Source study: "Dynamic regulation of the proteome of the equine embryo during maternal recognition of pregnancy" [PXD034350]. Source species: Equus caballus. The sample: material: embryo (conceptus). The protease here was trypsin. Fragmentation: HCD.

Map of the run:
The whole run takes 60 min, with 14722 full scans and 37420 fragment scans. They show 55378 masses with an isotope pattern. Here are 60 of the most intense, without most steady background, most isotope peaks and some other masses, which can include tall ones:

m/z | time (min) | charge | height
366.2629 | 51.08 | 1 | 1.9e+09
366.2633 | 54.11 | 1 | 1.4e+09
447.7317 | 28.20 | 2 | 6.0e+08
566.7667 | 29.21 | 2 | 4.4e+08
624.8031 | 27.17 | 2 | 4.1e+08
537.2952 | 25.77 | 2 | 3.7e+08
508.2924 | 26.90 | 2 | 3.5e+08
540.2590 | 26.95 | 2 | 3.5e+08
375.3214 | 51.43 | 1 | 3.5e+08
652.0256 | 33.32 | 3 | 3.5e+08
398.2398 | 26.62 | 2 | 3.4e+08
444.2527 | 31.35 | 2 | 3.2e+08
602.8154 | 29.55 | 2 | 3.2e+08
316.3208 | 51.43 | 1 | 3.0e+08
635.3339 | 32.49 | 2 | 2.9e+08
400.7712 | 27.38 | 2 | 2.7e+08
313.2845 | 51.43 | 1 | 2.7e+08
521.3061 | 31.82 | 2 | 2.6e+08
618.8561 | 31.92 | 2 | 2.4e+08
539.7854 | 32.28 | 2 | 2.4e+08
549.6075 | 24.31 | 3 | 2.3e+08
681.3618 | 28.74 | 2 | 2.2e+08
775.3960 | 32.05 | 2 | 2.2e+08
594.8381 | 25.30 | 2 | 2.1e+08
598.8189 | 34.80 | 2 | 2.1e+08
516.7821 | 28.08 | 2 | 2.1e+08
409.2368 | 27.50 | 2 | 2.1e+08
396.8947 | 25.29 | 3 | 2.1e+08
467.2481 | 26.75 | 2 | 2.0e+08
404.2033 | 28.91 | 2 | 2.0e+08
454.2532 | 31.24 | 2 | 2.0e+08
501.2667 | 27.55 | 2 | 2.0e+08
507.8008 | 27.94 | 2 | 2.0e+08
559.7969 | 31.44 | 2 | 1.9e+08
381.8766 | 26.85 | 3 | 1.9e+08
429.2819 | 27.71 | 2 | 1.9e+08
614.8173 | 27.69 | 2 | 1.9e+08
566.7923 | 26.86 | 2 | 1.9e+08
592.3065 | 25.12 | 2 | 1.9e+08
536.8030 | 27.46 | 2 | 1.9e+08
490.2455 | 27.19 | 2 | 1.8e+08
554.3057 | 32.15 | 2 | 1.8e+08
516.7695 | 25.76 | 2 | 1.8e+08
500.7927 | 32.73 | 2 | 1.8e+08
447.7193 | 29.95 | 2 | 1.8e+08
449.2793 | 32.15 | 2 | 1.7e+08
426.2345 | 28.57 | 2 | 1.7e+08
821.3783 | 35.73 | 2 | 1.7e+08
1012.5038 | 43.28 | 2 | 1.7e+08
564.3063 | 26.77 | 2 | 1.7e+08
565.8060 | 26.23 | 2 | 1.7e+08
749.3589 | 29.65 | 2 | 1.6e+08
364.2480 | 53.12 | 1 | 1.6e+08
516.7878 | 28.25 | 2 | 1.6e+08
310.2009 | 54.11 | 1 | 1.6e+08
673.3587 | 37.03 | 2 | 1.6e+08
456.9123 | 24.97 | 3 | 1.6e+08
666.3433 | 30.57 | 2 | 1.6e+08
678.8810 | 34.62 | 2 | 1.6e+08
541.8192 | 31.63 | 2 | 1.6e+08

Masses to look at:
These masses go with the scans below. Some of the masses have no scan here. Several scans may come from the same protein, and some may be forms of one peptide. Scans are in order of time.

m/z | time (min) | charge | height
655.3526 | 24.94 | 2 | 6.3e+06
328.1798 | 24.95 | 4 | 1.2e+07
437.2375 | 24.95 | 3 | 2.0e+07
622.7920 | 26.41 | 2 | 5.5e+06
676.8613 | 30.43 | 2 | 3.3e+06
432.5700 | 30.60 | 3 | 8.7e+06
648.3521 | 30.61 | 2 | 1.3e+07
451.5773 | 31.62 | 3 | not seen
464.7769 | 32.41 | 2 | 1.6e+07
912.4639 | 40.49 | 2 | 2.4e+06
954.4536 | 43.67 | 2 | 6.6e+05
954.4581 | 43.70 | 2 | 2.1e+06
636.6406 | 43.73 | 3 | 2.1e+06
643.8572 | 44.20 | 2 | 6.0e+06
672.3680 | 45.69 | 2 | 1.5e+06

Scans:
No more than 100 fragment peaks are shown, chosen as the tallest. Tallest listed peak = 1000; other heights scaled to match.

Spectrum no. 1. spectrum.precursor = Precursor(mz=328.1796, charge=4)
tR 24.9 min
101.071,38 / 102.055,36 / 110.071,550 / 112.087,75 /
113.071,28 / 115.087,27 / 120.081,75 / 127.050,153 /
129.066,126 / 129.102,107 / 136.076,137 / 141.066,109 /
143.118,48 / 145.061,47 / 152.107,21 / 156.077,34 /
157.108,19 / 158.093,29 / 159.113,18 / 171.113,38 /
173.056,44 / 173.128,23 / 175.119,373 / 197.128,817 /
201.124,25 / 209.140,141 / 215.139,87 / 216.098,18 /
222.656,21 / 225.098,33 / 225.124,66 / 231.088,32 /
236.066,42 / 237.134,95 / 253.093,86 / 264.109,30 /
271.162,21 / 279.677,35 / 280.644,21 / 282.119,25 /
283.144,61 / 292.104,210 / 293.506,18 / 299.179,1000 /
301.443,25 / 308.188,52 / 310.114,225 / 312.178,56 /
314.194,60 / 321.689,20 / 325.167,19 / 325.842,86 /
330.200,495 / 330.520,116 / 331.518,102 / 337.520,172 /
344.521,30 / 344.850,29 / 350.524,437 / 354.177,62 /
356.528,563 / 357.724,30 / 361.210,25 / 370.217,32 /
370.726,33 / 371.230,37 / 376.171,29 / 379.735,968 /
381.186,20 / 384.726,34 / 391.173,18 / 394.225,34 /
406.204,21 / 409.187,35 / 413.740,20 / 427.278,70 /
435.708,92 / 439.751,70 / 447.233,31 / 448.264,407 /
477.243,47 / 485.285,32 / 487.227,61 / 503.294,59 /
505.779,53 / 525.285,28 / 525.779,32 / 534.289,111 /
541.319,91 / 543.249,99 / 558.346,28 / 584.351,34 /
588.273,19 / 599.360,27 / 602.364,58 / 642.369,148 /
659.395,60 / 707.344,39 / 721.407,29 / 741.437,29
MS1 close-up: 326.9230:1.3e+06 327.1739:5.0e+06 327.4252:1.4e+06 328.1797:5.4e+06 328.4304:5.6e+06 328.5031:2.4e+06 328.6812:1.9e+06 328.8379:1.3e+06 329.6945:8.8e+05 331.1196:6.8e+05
Peptide call: ELGDHVTNLRR [very high, 99%]
Matched peaks:
* 299.179 = y7^3
* 379.735 = y6^2
* 356.528 = y9^3
* 110.071 = imm H
* 330.200 = y5^2
* 448.264 = y7^2
* 175.119 = y1
* 310.114 = int GDH
* 337.520 = y8^3
* 642.369 = y5-17
* 209.140 = int HV-28
* 534.289 = y9^2
* 237.134 = int HV
* 541.319 = y4-17
* 215.139 = a2
* 253.093 = int DH
* 112.087 = imm R-17
* 439.751 = y7-17^2
* 427.278 = y3-17
* 225.124 = b2-18
* 659.395 = y5
* 314.194 = y2-17
* 505.779 = y8^2
* 143.118 = int LG-28
* 145.061 = int GD-28
* 173.056 = int GD
* 171.113 = int LG
* 102.055 = a1
* 279.677 = y4^2
* 394.225 = y10^3
* 225.098 = int DH-28
* 370.726 = y6-18^2
* 525.779 = y9-17^2
* 485.285 = int TNLR
* 158.093 = y1-17
* 741.437 = y6-17
* 558.346 = y4
* 525.285 = y9-18^2
* 201.124 = int VT
* 173.128 = int VT-28
* 222.656 = y3^2
* 271.162 = y4-17^2
* 321.689 = y5-17^2
* 157.108 = y1-18
* 216.098 = int TN

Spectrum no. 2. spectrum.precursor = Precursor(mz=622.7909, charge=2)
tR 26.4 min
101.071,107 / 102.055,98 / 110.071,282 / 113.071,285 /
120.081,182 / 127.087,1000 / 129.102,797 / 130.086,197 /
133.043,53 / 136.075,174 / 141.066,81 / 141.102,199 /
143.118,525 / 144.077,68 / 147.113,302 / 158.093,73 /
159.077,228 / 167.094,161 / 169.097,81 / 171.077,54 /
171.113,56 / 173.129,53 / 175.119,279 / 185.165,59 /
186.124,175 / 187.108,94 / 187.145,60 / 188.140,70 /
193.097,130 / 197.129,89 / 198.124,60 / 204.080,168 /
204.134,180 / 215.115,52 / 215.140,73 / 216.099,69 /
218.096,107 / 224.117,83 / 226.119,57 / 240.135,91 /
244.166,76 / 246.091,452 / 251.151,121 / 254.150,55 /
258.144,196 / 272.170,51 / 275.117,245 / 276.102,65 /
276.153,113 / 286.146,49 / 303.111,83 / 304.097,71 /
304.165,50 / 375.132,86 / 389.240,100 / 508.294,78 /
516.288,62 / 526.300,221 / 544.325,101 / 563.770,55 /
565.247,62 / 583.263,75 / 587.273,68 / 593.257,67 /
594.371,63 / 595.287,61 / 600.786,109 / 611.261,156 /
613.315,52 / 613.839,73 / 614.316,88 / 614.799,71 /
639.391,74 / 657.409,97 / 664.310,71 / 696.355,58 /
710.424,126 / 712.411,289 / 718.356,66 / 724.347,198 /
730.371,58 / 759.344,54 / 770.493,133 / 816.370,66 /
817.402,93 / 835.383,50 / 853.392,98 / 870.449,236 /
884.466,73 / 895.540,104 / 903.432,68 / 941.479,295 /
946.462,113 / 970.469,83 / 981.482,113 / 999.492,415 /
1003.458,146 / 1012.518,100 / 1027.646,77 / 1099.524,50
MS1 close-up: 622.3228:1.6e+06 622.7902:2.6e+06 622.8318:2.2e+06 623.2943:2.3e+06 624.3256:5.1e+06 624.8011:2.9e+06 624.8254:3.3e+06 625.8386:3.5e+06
Peptide call: (+43.01)-AMEC(+57.02)ALHLEK [low, 40%]
Matched peaks:
* 129.102 = y1-18
* 246.091 = b2
* 999.492 = y8
* 147.113 = y1
* 110.071 = imm H
* 870.449 = y7
* 526.300 = y4
* 130.086 = y1-17
* 258.144 = y2-18
* 710.424 = y6
* 276.153 = y2
* 981.482 = y8-18
* 218.096 = a2
* 389.240 = y3
* 102.055 = imm E
* 375.132 = b3
* 508.294 = y4-18
* 639.391 = y5
* 133.043 = imm C(cam)

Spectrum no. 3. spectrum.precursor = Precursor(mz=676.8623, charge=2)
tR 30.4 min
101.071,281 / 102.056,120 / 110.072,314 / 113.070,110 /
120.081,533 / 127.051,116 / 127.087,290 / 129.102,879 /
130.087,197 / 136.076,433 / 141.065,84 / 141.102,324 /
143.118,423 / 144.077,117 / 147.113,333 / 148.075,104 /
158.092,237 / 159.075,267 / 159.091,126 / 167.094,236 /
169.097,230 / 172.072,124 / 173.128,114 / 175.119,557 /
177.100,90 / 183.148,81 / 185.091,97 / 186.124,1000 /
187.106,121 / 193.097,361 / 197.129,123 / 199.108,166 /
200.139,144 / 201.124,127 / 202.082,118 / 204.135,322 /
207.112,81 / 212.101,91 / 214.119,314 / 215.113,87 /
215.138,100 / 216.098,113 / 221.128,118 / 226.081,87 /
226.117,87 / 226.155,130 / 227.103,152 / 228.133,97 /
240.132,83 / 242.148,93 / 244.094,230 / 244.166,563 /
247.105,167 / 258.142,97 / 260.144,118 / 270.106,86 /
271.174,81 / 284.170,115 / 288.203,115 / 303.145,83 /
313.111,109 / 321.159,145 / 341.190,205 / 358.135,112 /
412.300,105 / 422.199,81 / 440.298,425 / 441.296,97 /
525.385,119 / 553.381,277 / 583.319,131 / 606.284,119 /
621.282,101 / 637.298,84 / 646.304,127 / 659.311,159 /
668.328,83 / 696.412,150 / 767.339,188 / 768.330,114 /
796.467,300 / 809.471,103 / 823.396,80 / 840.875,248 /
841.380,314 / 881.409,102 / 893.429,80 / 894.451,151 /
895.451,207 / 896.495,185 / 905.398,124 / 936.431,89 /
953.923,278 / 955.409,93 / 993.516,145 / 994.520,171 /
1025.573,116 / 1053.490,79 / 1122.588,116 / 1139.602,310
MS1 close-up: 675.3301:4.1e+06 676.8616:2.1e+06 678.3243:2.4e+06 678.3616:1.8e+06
Peptide call: NVNESLLELH(+57.02)K [low, 60%] or NVNESLLE(+57.02)LHK [very low, 10%]
The site of the modification is ambiguous.
Matched peaks for the first candidate:
* 186.124 = a2
* 129.102 = y1-18
* 147.113 = y1
* 214.119 = b2
* 110.072 = imm H
* 1139.602 = y9
* 341.190 = y2
* 130.087 = y1-17
* 994.520 = b9-18
* 696.412 = y5
* 583.319 = y4
* 102.056 = imm E
* 1122.588 = y9-17
* 1025.573 = y8

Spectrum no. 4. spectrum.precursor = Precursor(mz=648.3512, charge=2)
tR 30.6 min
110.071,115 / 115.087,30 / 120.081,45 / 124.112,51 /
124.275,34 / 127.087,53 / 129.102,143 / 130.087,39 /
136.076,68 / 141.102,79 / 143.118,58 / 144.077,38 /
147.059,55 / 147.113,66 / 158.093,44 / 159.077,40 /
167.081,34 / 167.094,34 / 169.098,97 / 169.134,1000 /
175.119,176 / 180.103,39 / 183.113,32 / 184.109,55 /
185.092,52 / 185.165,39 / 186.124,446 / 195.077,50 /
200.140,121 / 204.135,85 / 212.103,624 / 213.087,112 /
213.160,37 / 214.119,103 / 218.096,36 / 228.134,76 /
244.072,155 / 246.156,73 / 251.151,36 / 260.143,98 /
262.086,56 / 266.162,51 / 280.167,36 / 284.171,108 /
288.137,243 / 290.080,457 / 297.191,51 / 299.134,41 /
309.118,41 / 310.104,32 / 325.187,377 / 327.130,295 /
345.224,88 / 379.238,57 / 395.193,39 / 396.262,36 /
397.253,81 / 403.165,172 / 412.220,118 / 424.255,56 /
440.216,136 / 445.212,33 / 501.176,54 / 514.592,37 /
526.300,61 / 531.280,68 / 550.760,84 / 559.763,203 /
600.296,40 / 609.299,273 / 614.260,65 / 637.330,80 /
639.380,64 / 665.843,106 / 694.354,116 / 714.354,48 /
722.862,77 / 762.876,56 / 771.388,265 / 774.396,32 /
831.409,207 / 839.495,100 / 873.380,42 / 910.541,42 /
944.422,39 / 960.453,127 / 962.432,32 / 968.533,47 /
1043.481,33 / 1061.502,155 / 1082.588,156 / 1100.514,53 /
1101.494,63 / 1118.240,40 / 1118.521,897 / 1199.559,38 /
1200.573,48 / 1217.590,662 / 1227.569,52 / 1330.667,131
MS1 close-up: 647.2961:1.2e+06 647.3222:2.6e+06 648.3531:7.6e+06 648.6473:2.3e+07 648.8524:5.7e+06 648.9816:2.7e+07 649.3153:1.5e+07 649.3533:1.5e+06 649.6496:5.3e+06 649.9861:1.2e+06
Peptide call: NVNESLLELHK [high, 90%]
Matched peaks:
* 186.124 = a2
* 1082.588 = y9
* 129.102 = y1-18
* 110.071 = imm H
* 284.171 = y2
* 214.119 = b2
* 839.495 = y7
* 397.253 = y3
* 147.113 = y1
* 639.380 = y5
* 526.300 = y4
* 266.162 = y2-18
* 968.533 = y8
* 130.087 = y1-17

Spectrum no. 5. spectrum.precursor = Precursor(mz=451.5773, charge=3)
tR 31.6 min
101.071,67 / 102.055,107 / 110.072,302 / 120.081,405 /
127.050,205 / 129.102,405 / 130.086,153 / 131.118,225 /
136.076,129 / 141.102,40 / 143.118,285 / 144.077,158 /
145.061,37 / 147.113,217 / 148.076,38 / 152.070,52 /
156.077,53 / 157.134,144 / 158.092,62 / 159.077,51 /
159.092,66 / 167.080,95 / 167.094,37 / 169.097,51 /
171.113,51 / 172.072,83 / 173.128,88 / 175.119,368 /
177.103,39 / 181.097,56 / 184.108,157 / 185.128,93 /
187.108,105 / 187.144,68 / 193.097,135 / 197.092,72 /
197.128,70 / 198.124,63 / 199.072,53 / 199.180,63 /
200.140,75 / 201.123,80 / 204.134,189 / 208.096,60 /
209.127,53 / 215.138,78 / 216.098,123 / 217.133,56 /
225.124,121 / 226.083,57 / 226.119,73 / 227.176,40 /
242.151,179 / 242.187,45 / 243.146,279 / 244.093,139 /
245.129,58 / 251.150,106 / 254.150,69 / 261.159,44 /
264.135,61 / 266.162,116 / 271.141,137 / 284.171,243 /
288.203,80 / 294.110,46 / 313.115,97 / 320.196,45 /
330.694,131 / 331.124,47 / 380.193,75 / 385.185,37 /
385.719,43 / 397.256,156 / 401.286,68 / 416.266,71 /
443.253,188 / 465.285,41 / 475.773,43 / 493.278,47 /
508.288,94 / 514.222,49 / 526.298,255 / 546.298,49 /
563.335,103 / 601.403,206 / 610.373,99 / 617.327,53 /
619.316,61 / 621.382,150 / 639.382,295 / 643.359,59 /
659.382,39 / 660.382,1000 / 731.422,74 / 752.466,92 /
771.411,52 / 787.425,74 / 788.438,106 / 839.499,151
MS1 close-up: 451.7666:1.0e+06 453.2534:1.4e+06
Relative to scan 4, this peptide measures about 57.02 Da heavier. Shared peaks include scan 4's y1, y2, y3, y4, y5 and y7. Moved by the same mass: scan 4's b2 to 271.141.
Peptide call: (+57.02)-NVNESLLELHK [high, 90%]
Matched peaks:
* 129.102 = y1-18
* 110.072 = imm H
* 639.382 = y5
* 243.146 = a2
* 526.298 = y4
* 284.171 = y2
* 147.113 = y1
* 443.253 = int ESLL
* 144.077 = a1
* 397.256 = y3
* 130.086 = y1-17
* 839.499 = y7
* 271.141 = b2
* 266.162 = y2-18
* 102.055 = imm E
* 313.115 = int NES-18
* 508.288 = y4-18
* 752.466 = y6
* 172.072 = b1
* 380.193 = int ELH
* 514.222 = b4
* 331.124 = int NES
* 493.278 = int LELH
* 320.196 = y5^2
* 475.773 = y8-18^2
* 385.185 = b3

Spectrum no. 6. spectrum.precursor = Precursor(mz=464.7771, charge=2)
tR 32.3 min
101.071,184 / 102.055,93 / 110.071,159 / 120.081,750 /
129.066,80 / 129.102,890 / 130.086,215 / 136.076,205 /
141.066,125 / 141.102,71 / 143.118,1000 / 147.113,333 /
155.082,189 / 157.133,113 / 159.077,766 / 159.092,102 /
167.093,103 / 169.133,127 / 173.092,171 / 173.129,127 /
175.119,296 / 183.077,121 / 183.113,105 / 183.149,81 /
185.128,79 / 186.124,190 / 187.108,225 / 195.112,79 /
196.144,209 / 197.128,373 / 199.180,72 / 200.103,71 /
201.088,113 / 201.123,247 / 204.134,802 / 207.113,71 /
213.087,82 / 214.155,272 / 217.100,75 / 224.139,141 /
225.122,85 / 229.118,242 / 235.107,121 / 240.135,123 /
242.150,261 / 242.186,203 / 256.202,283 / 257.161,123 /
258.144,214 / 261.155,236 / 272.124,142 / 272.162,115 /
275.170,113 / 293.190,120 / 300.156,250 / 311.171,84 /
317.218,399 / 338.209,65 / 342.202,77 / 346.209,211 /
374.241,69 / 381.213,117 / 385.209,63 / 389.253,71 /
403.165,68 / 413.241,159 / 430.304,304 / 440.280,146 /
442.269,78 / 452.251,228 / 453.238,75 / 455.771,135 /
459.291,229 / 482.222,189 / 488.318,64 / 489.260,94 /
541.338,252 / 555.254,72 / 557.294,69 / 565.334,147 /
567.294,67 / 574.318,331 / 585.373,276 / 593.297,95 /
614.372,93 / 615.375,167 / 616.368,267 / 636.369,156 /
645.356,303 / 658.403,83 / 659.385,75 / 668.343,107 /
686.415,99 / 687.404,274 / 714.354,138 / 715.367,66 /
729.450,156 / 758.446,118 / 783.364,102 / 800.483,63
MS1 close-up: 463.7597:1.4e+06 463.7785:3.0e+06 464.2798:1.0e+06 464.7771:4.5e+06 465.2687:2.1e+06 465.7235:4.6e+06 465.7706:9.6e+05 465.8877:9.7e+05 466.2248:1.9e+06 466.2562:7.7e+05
Peptide call: (+57.02)-IIGVDINK [moderate, 75%]
Matched peaks:
* 143.118 = a1
* 129.102 = y1-18
* 147.113 = y1
* 645.356 = y6
* 256.202 = a2
* 261.155 = y2
* 130.086 = y1-17
* 440.280 = b4
* 455.771 = parent-18^2
* 758.446 = y7
* 489.260 = y4
* 374.241 = y3

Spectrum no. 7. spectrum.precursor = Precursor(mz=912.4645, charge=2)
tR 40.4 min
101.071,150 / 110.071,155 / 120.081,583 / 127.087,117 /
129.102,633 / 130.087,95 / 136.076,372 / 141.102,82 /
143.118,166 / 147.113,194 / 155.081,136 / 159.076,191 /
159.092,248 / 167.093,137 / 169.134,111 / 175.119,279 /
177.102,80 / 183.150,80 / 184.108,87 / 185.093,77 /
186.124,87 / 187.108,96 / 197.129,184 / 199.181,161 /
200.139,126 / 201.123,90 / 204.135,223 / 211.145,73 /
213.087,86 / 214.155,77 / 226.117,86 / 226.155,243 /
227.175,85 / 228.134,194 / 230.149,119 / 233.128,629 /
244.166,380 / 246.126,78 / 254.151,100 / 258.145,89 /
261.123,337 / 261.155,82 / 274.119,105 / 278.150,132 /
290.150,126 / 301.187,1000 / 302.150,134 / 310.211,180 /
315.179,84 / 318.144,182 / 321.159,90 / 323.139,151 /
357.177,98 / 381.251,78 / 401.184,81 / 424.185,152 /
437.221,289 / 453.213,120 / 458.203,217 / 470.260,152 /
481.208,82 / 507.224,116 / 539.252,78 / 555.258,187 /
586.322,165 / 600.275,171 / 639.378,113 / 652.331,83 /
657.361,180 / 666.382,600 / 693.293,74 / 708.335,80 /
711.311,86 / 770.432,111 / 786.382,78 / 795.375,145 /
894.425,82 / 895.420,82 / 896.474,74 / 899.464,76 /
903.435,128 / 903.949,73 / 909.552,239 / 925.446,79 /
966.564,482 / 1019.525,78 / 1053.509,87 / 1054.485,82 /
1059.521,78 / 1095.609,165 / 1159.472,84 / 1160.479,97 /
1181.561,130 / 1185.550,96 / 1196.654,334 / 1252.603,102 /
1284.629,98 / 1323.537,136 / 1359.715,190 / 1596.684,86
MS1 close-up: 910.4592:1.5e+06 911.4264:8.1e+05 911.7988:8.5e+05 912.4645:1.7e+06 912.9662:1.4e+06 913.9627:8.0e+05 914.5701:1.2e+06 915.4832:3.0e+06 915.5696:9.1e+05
Peptide call: FGPYYTEPVIAGLD(+57.02)PK [moderate, 70%]
Matched peaks:
* 129.102 = y1-18
* 120.081 = imm F
* 966.564 = y9
* 244.166 = y2
* 136.076 = imm Y
* 1196.654 = y11
* 226.155 = y2-18
* 147.113 = y1
* 1359.715 = y12
* 318.144 = int GPY
* 657.361 = y6
* 310.211 = int PVI
* 1095.609 = y10
* 586.322 = y5
* 424.185 = int PYY
* 302.150 = b3
* 770.432 = y7
* 130.087 = y1-17
* 711.311 = b6-18
* 1054.485 = b9
* 481.208 = int GPYY
* 177.102 = a2
* 381.251 = int PVIA
* 903.949 = parent-17^2

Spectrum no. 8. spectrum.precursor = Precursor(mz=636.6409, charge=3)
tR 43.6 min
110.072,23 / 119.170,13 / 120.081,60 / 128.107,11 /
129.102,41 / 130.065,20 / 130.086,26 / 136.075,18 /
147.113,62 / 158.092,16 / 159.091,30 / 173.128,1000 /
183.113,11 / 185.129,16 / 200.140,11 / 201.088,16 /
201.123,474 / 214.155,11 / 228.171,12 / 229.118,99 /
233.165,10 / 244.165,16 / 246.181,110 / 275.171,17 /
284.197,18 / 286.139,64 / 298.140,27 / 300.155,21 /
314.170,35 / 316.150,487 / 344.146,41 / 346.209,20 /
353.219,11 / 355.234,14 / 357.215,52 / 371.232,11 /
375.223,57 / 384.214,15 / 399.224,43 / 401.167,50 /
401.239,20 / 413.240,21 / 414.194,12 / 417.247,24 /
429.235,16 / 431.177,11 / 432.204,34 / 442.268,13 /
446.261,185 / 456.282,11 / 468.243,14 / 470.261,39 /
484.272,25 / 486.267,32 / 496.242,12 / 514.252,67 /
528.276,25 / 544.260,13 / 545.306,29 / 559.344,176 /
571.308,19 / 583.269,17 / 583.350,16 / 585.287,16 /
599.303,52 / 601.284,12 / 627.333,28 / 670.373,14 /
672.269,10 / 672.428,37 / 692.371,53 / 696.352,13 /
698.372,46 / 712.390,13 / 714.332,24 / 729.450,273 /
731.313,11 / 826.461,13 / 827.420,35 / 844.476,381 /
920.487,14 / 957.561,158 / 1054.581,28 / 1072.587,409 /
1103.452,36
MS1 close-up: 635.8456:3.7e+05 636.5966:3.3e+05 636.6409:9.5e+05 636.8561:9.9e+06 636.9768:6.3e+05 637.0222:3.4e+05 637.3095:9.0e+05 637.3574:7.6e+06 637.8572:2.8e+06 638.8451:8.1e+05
Peptide call: FFHPDSWADLFQAAGAK [very high, 99%]
Matched peaks:
* 201.123 = y2-17
* 147.113 = y1
* 120.081 = imm F
* 692.371 = y7
* 129.102 = y1-18
* 1103.452 = b9
* 432.204 = b3
* 159.091 = imm W
* 545.306 = y6
* 130.086 = y1-17
* 528.276 = y6-17
* 417.247 = y5
* 110.072 = imm H
* 346.209 = y4
* 275.171 = y3
* 920.487 = y9
* 414.194 = b3-18
* 731.313 = b6
* 200.140 = y2-18
Another precursor seems to contribute: SLDLDGIIAEVK, 2+, precursor 636.86. Ions: y2 246.181, b3 316.150, y3 375.223, b4 429.235, y4 446.261, b5 544.260, y5 559.344, b6 601.284, y6 672.428, y7 729.450, y8 844.476, y9 957.561, y10 1072.587

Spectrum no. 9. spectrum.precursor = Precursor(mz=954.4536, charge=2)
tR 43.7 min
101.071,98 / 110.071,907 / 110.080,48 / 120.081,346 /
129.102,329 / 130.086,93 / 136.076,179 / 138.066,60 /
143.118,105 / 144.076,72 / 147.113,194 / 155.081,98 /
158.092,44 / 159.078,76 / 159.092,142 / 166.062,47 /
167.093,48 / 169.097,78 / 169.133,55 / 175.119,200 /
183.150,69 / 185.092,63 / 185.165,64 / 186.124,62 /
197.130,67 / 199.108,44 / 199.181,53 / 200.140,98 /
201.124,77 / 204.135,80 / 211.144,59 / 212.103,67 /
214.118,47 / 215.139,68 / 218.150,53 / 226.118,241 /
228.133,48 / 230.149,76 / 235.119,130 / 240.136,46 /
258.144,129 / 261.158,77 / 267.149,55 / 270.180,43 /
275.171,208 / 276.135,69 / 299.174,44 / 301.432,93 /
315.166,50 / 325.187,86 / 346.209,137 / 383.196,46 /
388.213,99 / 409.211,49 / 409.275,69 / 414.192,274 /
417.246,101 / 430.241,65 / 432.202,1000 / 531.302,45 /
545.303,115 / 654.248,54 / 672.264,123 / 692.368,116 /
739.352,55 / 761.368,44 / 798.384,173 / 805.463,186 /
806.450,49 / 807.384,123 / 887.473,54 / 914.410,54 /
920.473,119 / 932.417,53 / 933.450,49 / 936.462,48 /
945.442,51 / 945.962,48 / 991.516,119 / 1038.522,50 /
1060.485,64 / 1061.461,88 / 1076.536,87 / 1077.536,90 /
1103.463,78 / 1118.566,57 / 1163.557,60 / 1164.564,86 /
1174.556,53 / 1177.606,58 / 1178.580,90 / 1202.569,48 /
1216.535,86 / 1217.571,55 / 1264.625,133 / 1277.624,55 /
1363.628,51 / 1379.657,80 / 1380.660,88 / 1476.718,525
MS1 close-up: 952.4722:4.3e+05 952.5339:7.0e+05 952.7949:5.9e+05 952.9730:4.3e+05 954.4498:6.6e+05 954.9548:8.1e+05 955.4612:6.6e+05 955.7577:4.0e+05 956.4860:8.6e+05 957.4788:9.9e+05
Same neutral mass as scan 8, in a different charge state and at about the same time. Recurring here: scan 8's b9, y1, y3, y4, y5, y6, y7 and y9.
Peptide call: FFHPDSWADLFQAAGAK [very high, 99%]
Matched peaks:
* 432.202 = b3
* 110.071 = imm H
* 1476.718 = y14
* 120.081 = imm F
* 129.102 = y1-18
* 414.192 = b3-18
* 275.171 = y3
* 147.113 = y1
* 805.463 = y8
* 798.384 = y15-18^2
* 159.092 = imm W
* 346.209 = y4
* 1264.625 = y12
* 235.119 = int HP
* 258.144 = y3-17
* 672.264 = int PDSWAD
* 807.384 = y15^2
* 920.473 = y9
* 991.516 = y10
* 692.368 = y7
* 545.303 = y6
* 417.246 = y5
* 200.140 = y2-18
* 101.071 = imm Q
* 130.086 = y1-17
* 1380.660 = y13 M+1
* 1216.535 = b10
* 1379.657 = y13
* 1103.463 = b9
* 201.124 = y2-17
* 261.158 = int LF
* 276.135 = int FQ
* 1177.606 = y11
* 267.149 = a2
* 218.150 = y2
* 1363.628 = b11
* 945.442 = parent-18^2
* 945.962 = parent-17^2

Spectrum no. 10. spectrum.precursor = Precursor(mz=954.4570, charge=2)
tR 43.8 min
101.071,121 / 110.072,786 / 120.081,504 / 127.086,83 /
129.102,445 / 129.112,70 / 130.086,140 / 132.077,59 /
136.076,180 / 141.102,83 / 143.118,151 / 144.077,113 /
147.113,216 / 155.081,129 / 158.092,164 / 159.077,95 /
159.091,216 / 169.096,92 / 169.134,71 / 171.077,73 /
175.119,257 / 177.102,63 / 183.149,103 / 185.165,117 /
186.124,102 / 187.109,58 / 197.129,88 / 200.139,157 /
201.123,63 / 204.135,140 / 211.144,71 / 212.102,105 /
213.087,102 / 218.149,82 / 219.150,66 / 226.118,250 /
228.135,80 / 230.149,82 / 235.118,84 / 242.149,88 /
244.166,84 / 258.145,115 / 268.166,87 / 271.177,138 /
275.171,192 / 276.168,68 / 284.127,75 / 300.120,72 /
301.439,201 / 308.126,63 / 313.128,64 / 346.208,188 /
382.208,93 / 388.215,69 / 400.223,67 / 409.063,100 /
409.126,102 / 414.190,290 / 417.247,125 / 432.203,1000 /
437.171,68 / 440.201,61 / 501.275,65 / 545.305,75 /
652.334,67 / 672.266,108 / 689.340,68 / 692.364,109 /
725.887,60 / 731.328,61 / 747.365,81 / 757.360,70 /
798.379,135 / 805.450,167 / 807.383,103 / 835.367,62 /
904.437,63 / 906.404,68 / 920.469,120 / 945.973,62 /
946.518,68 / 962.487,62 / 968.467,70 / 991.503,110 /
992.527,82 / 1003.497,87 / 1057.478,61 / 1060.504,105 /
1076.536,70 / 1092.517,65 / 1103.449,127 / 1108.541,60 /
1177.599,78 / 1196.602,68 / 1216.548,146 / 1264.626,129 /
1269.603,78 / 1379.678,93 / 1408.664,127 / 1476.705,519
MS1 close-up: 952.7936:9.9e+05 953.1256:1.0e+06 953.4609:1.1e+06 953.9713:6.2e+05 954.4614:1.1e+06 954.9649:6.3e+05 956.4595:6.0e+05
The same neutral mass as scan 8, at another charge and at about the same time. Recurring here: scan 8's b9, y1, y3, y4, y5, y6, y7 and y9.
Peptide call: FFHPDSWADLFQAAGAK [very high, 99%]
Matched peaks:
* 432.203 = b3
* 110.072 = imm H
* 1476.705 = y14
* 120.081 = imm F
* 129.102 = y1-18
* 414.190 = b3-18
* 159.091 = imm W
* 147.113 = y1
* 275.171 = y3
* 346.208 = y4
* 805.450 = y8
* 200.139 = y2-18
* 1216.548 = b10
* 130.086 = y1-17
* 798.379 = y15-18^2
* 1264.626 = y12
* 1103.449 = b9
* 417.247 = y5
* 101.071 = imm Q
* 920.469 = y9
* 258.145 = y3-17
* 991.503 = y10
* 692.364 = y7
* 807.383 = y15^2
* 213.087 = int PD
* 1379.678 = y13
* 235.118 = int HP
* 218.149 = y2
* 1177.599 = y11
* 545.305 = y6
* 300.120 = int PDS
* 400.223 = y5-17
* 201.123 = y2-17
* 731.328 = b6

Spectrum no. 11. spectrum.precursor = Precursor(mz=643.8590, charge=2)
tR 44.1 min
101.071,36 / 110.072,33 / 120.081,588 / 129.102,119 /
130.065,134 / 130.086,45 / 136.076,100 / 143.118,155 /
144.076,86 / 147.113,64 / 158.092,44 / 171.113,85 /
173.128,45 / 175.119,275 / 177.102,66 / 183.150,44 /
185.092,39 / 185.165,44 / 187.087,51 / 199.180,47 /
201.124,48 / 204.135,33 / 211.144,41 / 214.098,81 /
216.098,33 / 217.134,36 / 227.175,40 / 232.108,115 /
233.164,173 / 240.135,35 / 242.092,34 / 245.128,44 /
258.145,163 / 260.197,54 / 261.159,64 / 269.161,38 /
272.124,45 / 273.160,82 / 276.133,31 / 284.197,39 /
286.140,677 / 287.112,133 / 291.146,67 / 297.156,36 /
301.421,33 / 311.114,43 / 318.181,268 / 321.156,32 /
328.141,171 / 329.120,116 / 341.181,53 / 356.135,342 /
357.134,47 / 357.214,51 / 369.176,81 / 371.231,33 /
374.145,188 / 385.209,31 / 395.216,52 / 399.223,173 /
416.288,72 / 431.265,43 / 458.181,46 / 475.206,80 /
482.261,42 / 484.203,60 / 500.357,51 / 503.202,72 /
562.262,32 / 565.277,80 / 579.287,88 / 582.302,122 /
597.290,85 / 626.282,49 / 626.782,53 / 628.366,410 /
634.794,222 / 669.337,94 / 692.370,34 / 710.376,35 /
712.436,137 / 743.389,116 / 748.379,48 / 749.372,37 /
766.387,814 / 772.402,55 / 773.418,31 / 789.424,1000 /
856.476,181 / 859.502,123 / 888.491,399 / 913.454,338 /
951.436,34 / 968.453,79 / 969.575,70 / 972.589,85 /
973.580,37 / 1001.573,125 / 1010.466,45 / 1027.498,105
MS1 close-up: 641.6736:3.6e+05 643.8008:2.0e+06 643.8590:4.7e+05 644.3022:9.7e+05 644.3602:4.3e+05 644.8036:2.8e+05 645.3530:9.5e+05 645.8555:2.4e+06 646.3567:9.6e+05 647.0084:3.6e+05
Peptide call: DGLIVPIFQER [very high, 99%]
Matched peaks:
* 789.424 = y6
* 286.140 = b3
* 120.081 = imm F
* 888.491 = y7
* 175.119 = y1
* 399.223 = b4
* 258.145 = a3
* 1001.573 = y8
* 579.287 = y4
* 772.402 = y6-17
* 395.216 = y6^2
* 158.092 = y1-17
* 284.197 = int GLI
* 101.071 = imm Q
* 692.370 = y5
* 371.231 = a4
* 562.262 = y4-17

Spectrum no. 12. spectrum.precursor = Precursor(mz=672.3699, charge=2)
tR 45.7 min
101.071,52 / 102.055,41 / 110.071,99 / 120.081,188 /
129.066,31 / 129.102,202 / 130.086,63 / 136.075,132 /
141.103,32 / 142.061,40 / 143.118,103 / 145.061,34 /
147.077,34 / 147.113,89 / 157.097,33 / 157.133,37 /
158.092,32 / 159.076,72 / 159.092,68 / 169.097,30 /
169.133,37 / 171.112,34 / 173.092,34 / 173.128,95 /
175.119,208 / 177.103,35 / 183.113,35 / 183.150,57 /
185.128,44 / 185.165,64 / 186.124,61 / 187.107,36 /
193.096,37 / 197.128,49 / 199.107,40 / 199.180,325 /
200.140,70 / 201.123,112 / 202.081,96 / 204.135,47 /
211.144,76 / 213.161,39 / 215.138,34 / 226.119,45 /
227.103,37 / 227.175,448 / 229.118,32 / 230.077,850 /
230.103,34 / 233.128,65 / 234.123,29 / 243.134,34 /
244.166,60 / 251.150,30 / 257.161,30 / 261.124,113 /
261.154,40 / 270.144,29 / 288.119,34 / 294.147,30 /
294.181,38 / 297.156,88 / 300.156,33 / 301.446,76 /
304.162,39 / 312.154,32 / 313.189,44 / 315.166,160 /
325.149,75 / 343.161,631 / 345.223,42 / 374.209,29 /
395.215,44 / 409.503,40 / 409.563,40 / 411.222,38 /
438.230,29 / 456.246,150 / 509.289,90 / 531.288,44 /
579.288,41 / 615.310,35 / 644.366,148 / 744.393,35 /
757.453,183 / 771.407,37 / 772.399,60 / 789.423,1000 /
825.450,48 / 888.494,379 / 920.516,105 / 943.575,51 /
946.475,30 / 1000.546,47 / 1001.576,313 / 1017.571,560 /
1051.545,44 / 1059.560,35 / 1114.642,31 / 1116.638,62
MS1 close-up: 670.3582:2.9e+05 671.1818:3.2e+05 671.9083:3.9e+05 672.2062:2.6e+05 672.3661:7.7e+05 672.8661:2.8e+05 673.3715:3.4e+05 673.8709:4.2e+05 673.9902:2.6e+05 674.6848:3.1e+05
Peptide call: D(+57.02)GLIVPIFQER [low, 45%] or (+57.02)-DGLIVPIFQER [very low, 25%]
The site of the modification is ambiguous.
Matched peaks for the first candidate:
* 789.423 = y6
* 230.077 = b2
* 343.161 = b3
* 227.175 = int LI
* 888.494 = y7
* 199.180 = int LI-28
* 1001.576 = y8
* 175.119 = y1
* 120.081 = imm F
* 315.166 = a3
* 456.246 = b4
* 143.118 = int GL-28
* 202.081 = a2
* 211.144 = int PI
* 325.149 = b3-18
* 185.165 = int IV-28
* 772.399 = y6-17
* 183.150 = int PI-28
* 101.071 = imm Q
* 197.128 = int VP
* 395.215 = y6^2
* 102.055 = imm E
* 579.288 = y4
* 213.161 = int IV
* 304.162 = y2
* 771.407 = y6-18
* 169.133 = int VP-28
* 615.310 = int PIFQE
* 171.112 = int GL
* 145.061 = a1
* 158.092 = y1-17
* 438.230 = b4-18

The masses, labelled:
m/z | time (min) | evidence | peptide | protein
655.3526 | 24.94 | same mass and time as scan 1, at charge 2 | ELGDHVTNLRR | FTH1
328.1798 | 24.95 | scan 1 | ELGDHVTNLRR | FTH1
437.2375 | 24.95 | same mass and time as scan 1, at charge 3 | ELGDHVTNLRR | FTH1
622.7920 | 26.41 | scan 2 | (+43.01)-AMEC(+57.02)ALHLEK (only a guess) | FTH1, if the peptide is right
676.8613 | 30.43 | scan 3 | NVNESLLELH(+57.02)K (uncertain) | FTH1, if the peptide is right
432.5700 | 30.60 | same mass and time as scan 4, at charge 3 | NVNESLLELHK | FTH1
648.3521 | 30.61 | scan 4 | NVNESLLELHK | FTH1
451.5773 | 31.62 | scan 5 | (+57.02)-NVNESLLELHK | FTH1
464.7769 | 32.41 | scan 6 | (+57.02)-IIGVDINK (uncertain) | ADH5 (or a close relative), if the peptide is right
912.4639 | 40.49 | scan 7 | FGPYYTEPVIAGLD(+57.02)PK (uncertain) | PSMB3, if the peptide is right
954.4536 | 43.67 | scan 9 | FFHPDSWADLFQAAGAK | FUCA1
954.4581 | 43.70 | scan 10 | FFHPDSWADLFQAAGAK | FUCA1
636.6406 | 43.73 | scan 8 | FFHPDSWADLFQAAGAK | FUCA1
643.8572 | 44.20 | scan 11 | DGLIVPIFQER | FUCA1
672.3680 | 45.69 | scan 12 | D(+57.02)GLIVPIFQER (only a guess) | FUCA1, if the peptide is right

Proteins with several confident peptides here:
- Scans 1, 4 and 5: 2 peptides of Ferritin heavy chain (FTH1, Q8MIP0). These scans cover residues 110-120 and 148-158 of its 182 residues. Scans 2 and 3 may belong here too.
- Scans 8, 9, 10 and 11: 2 peptides of Alpha-L-fucosidase (FUCA1, F6SS69). These scans cover residues 124-140 and 354-364 of its 476 residues. Scan 12 may belong here too.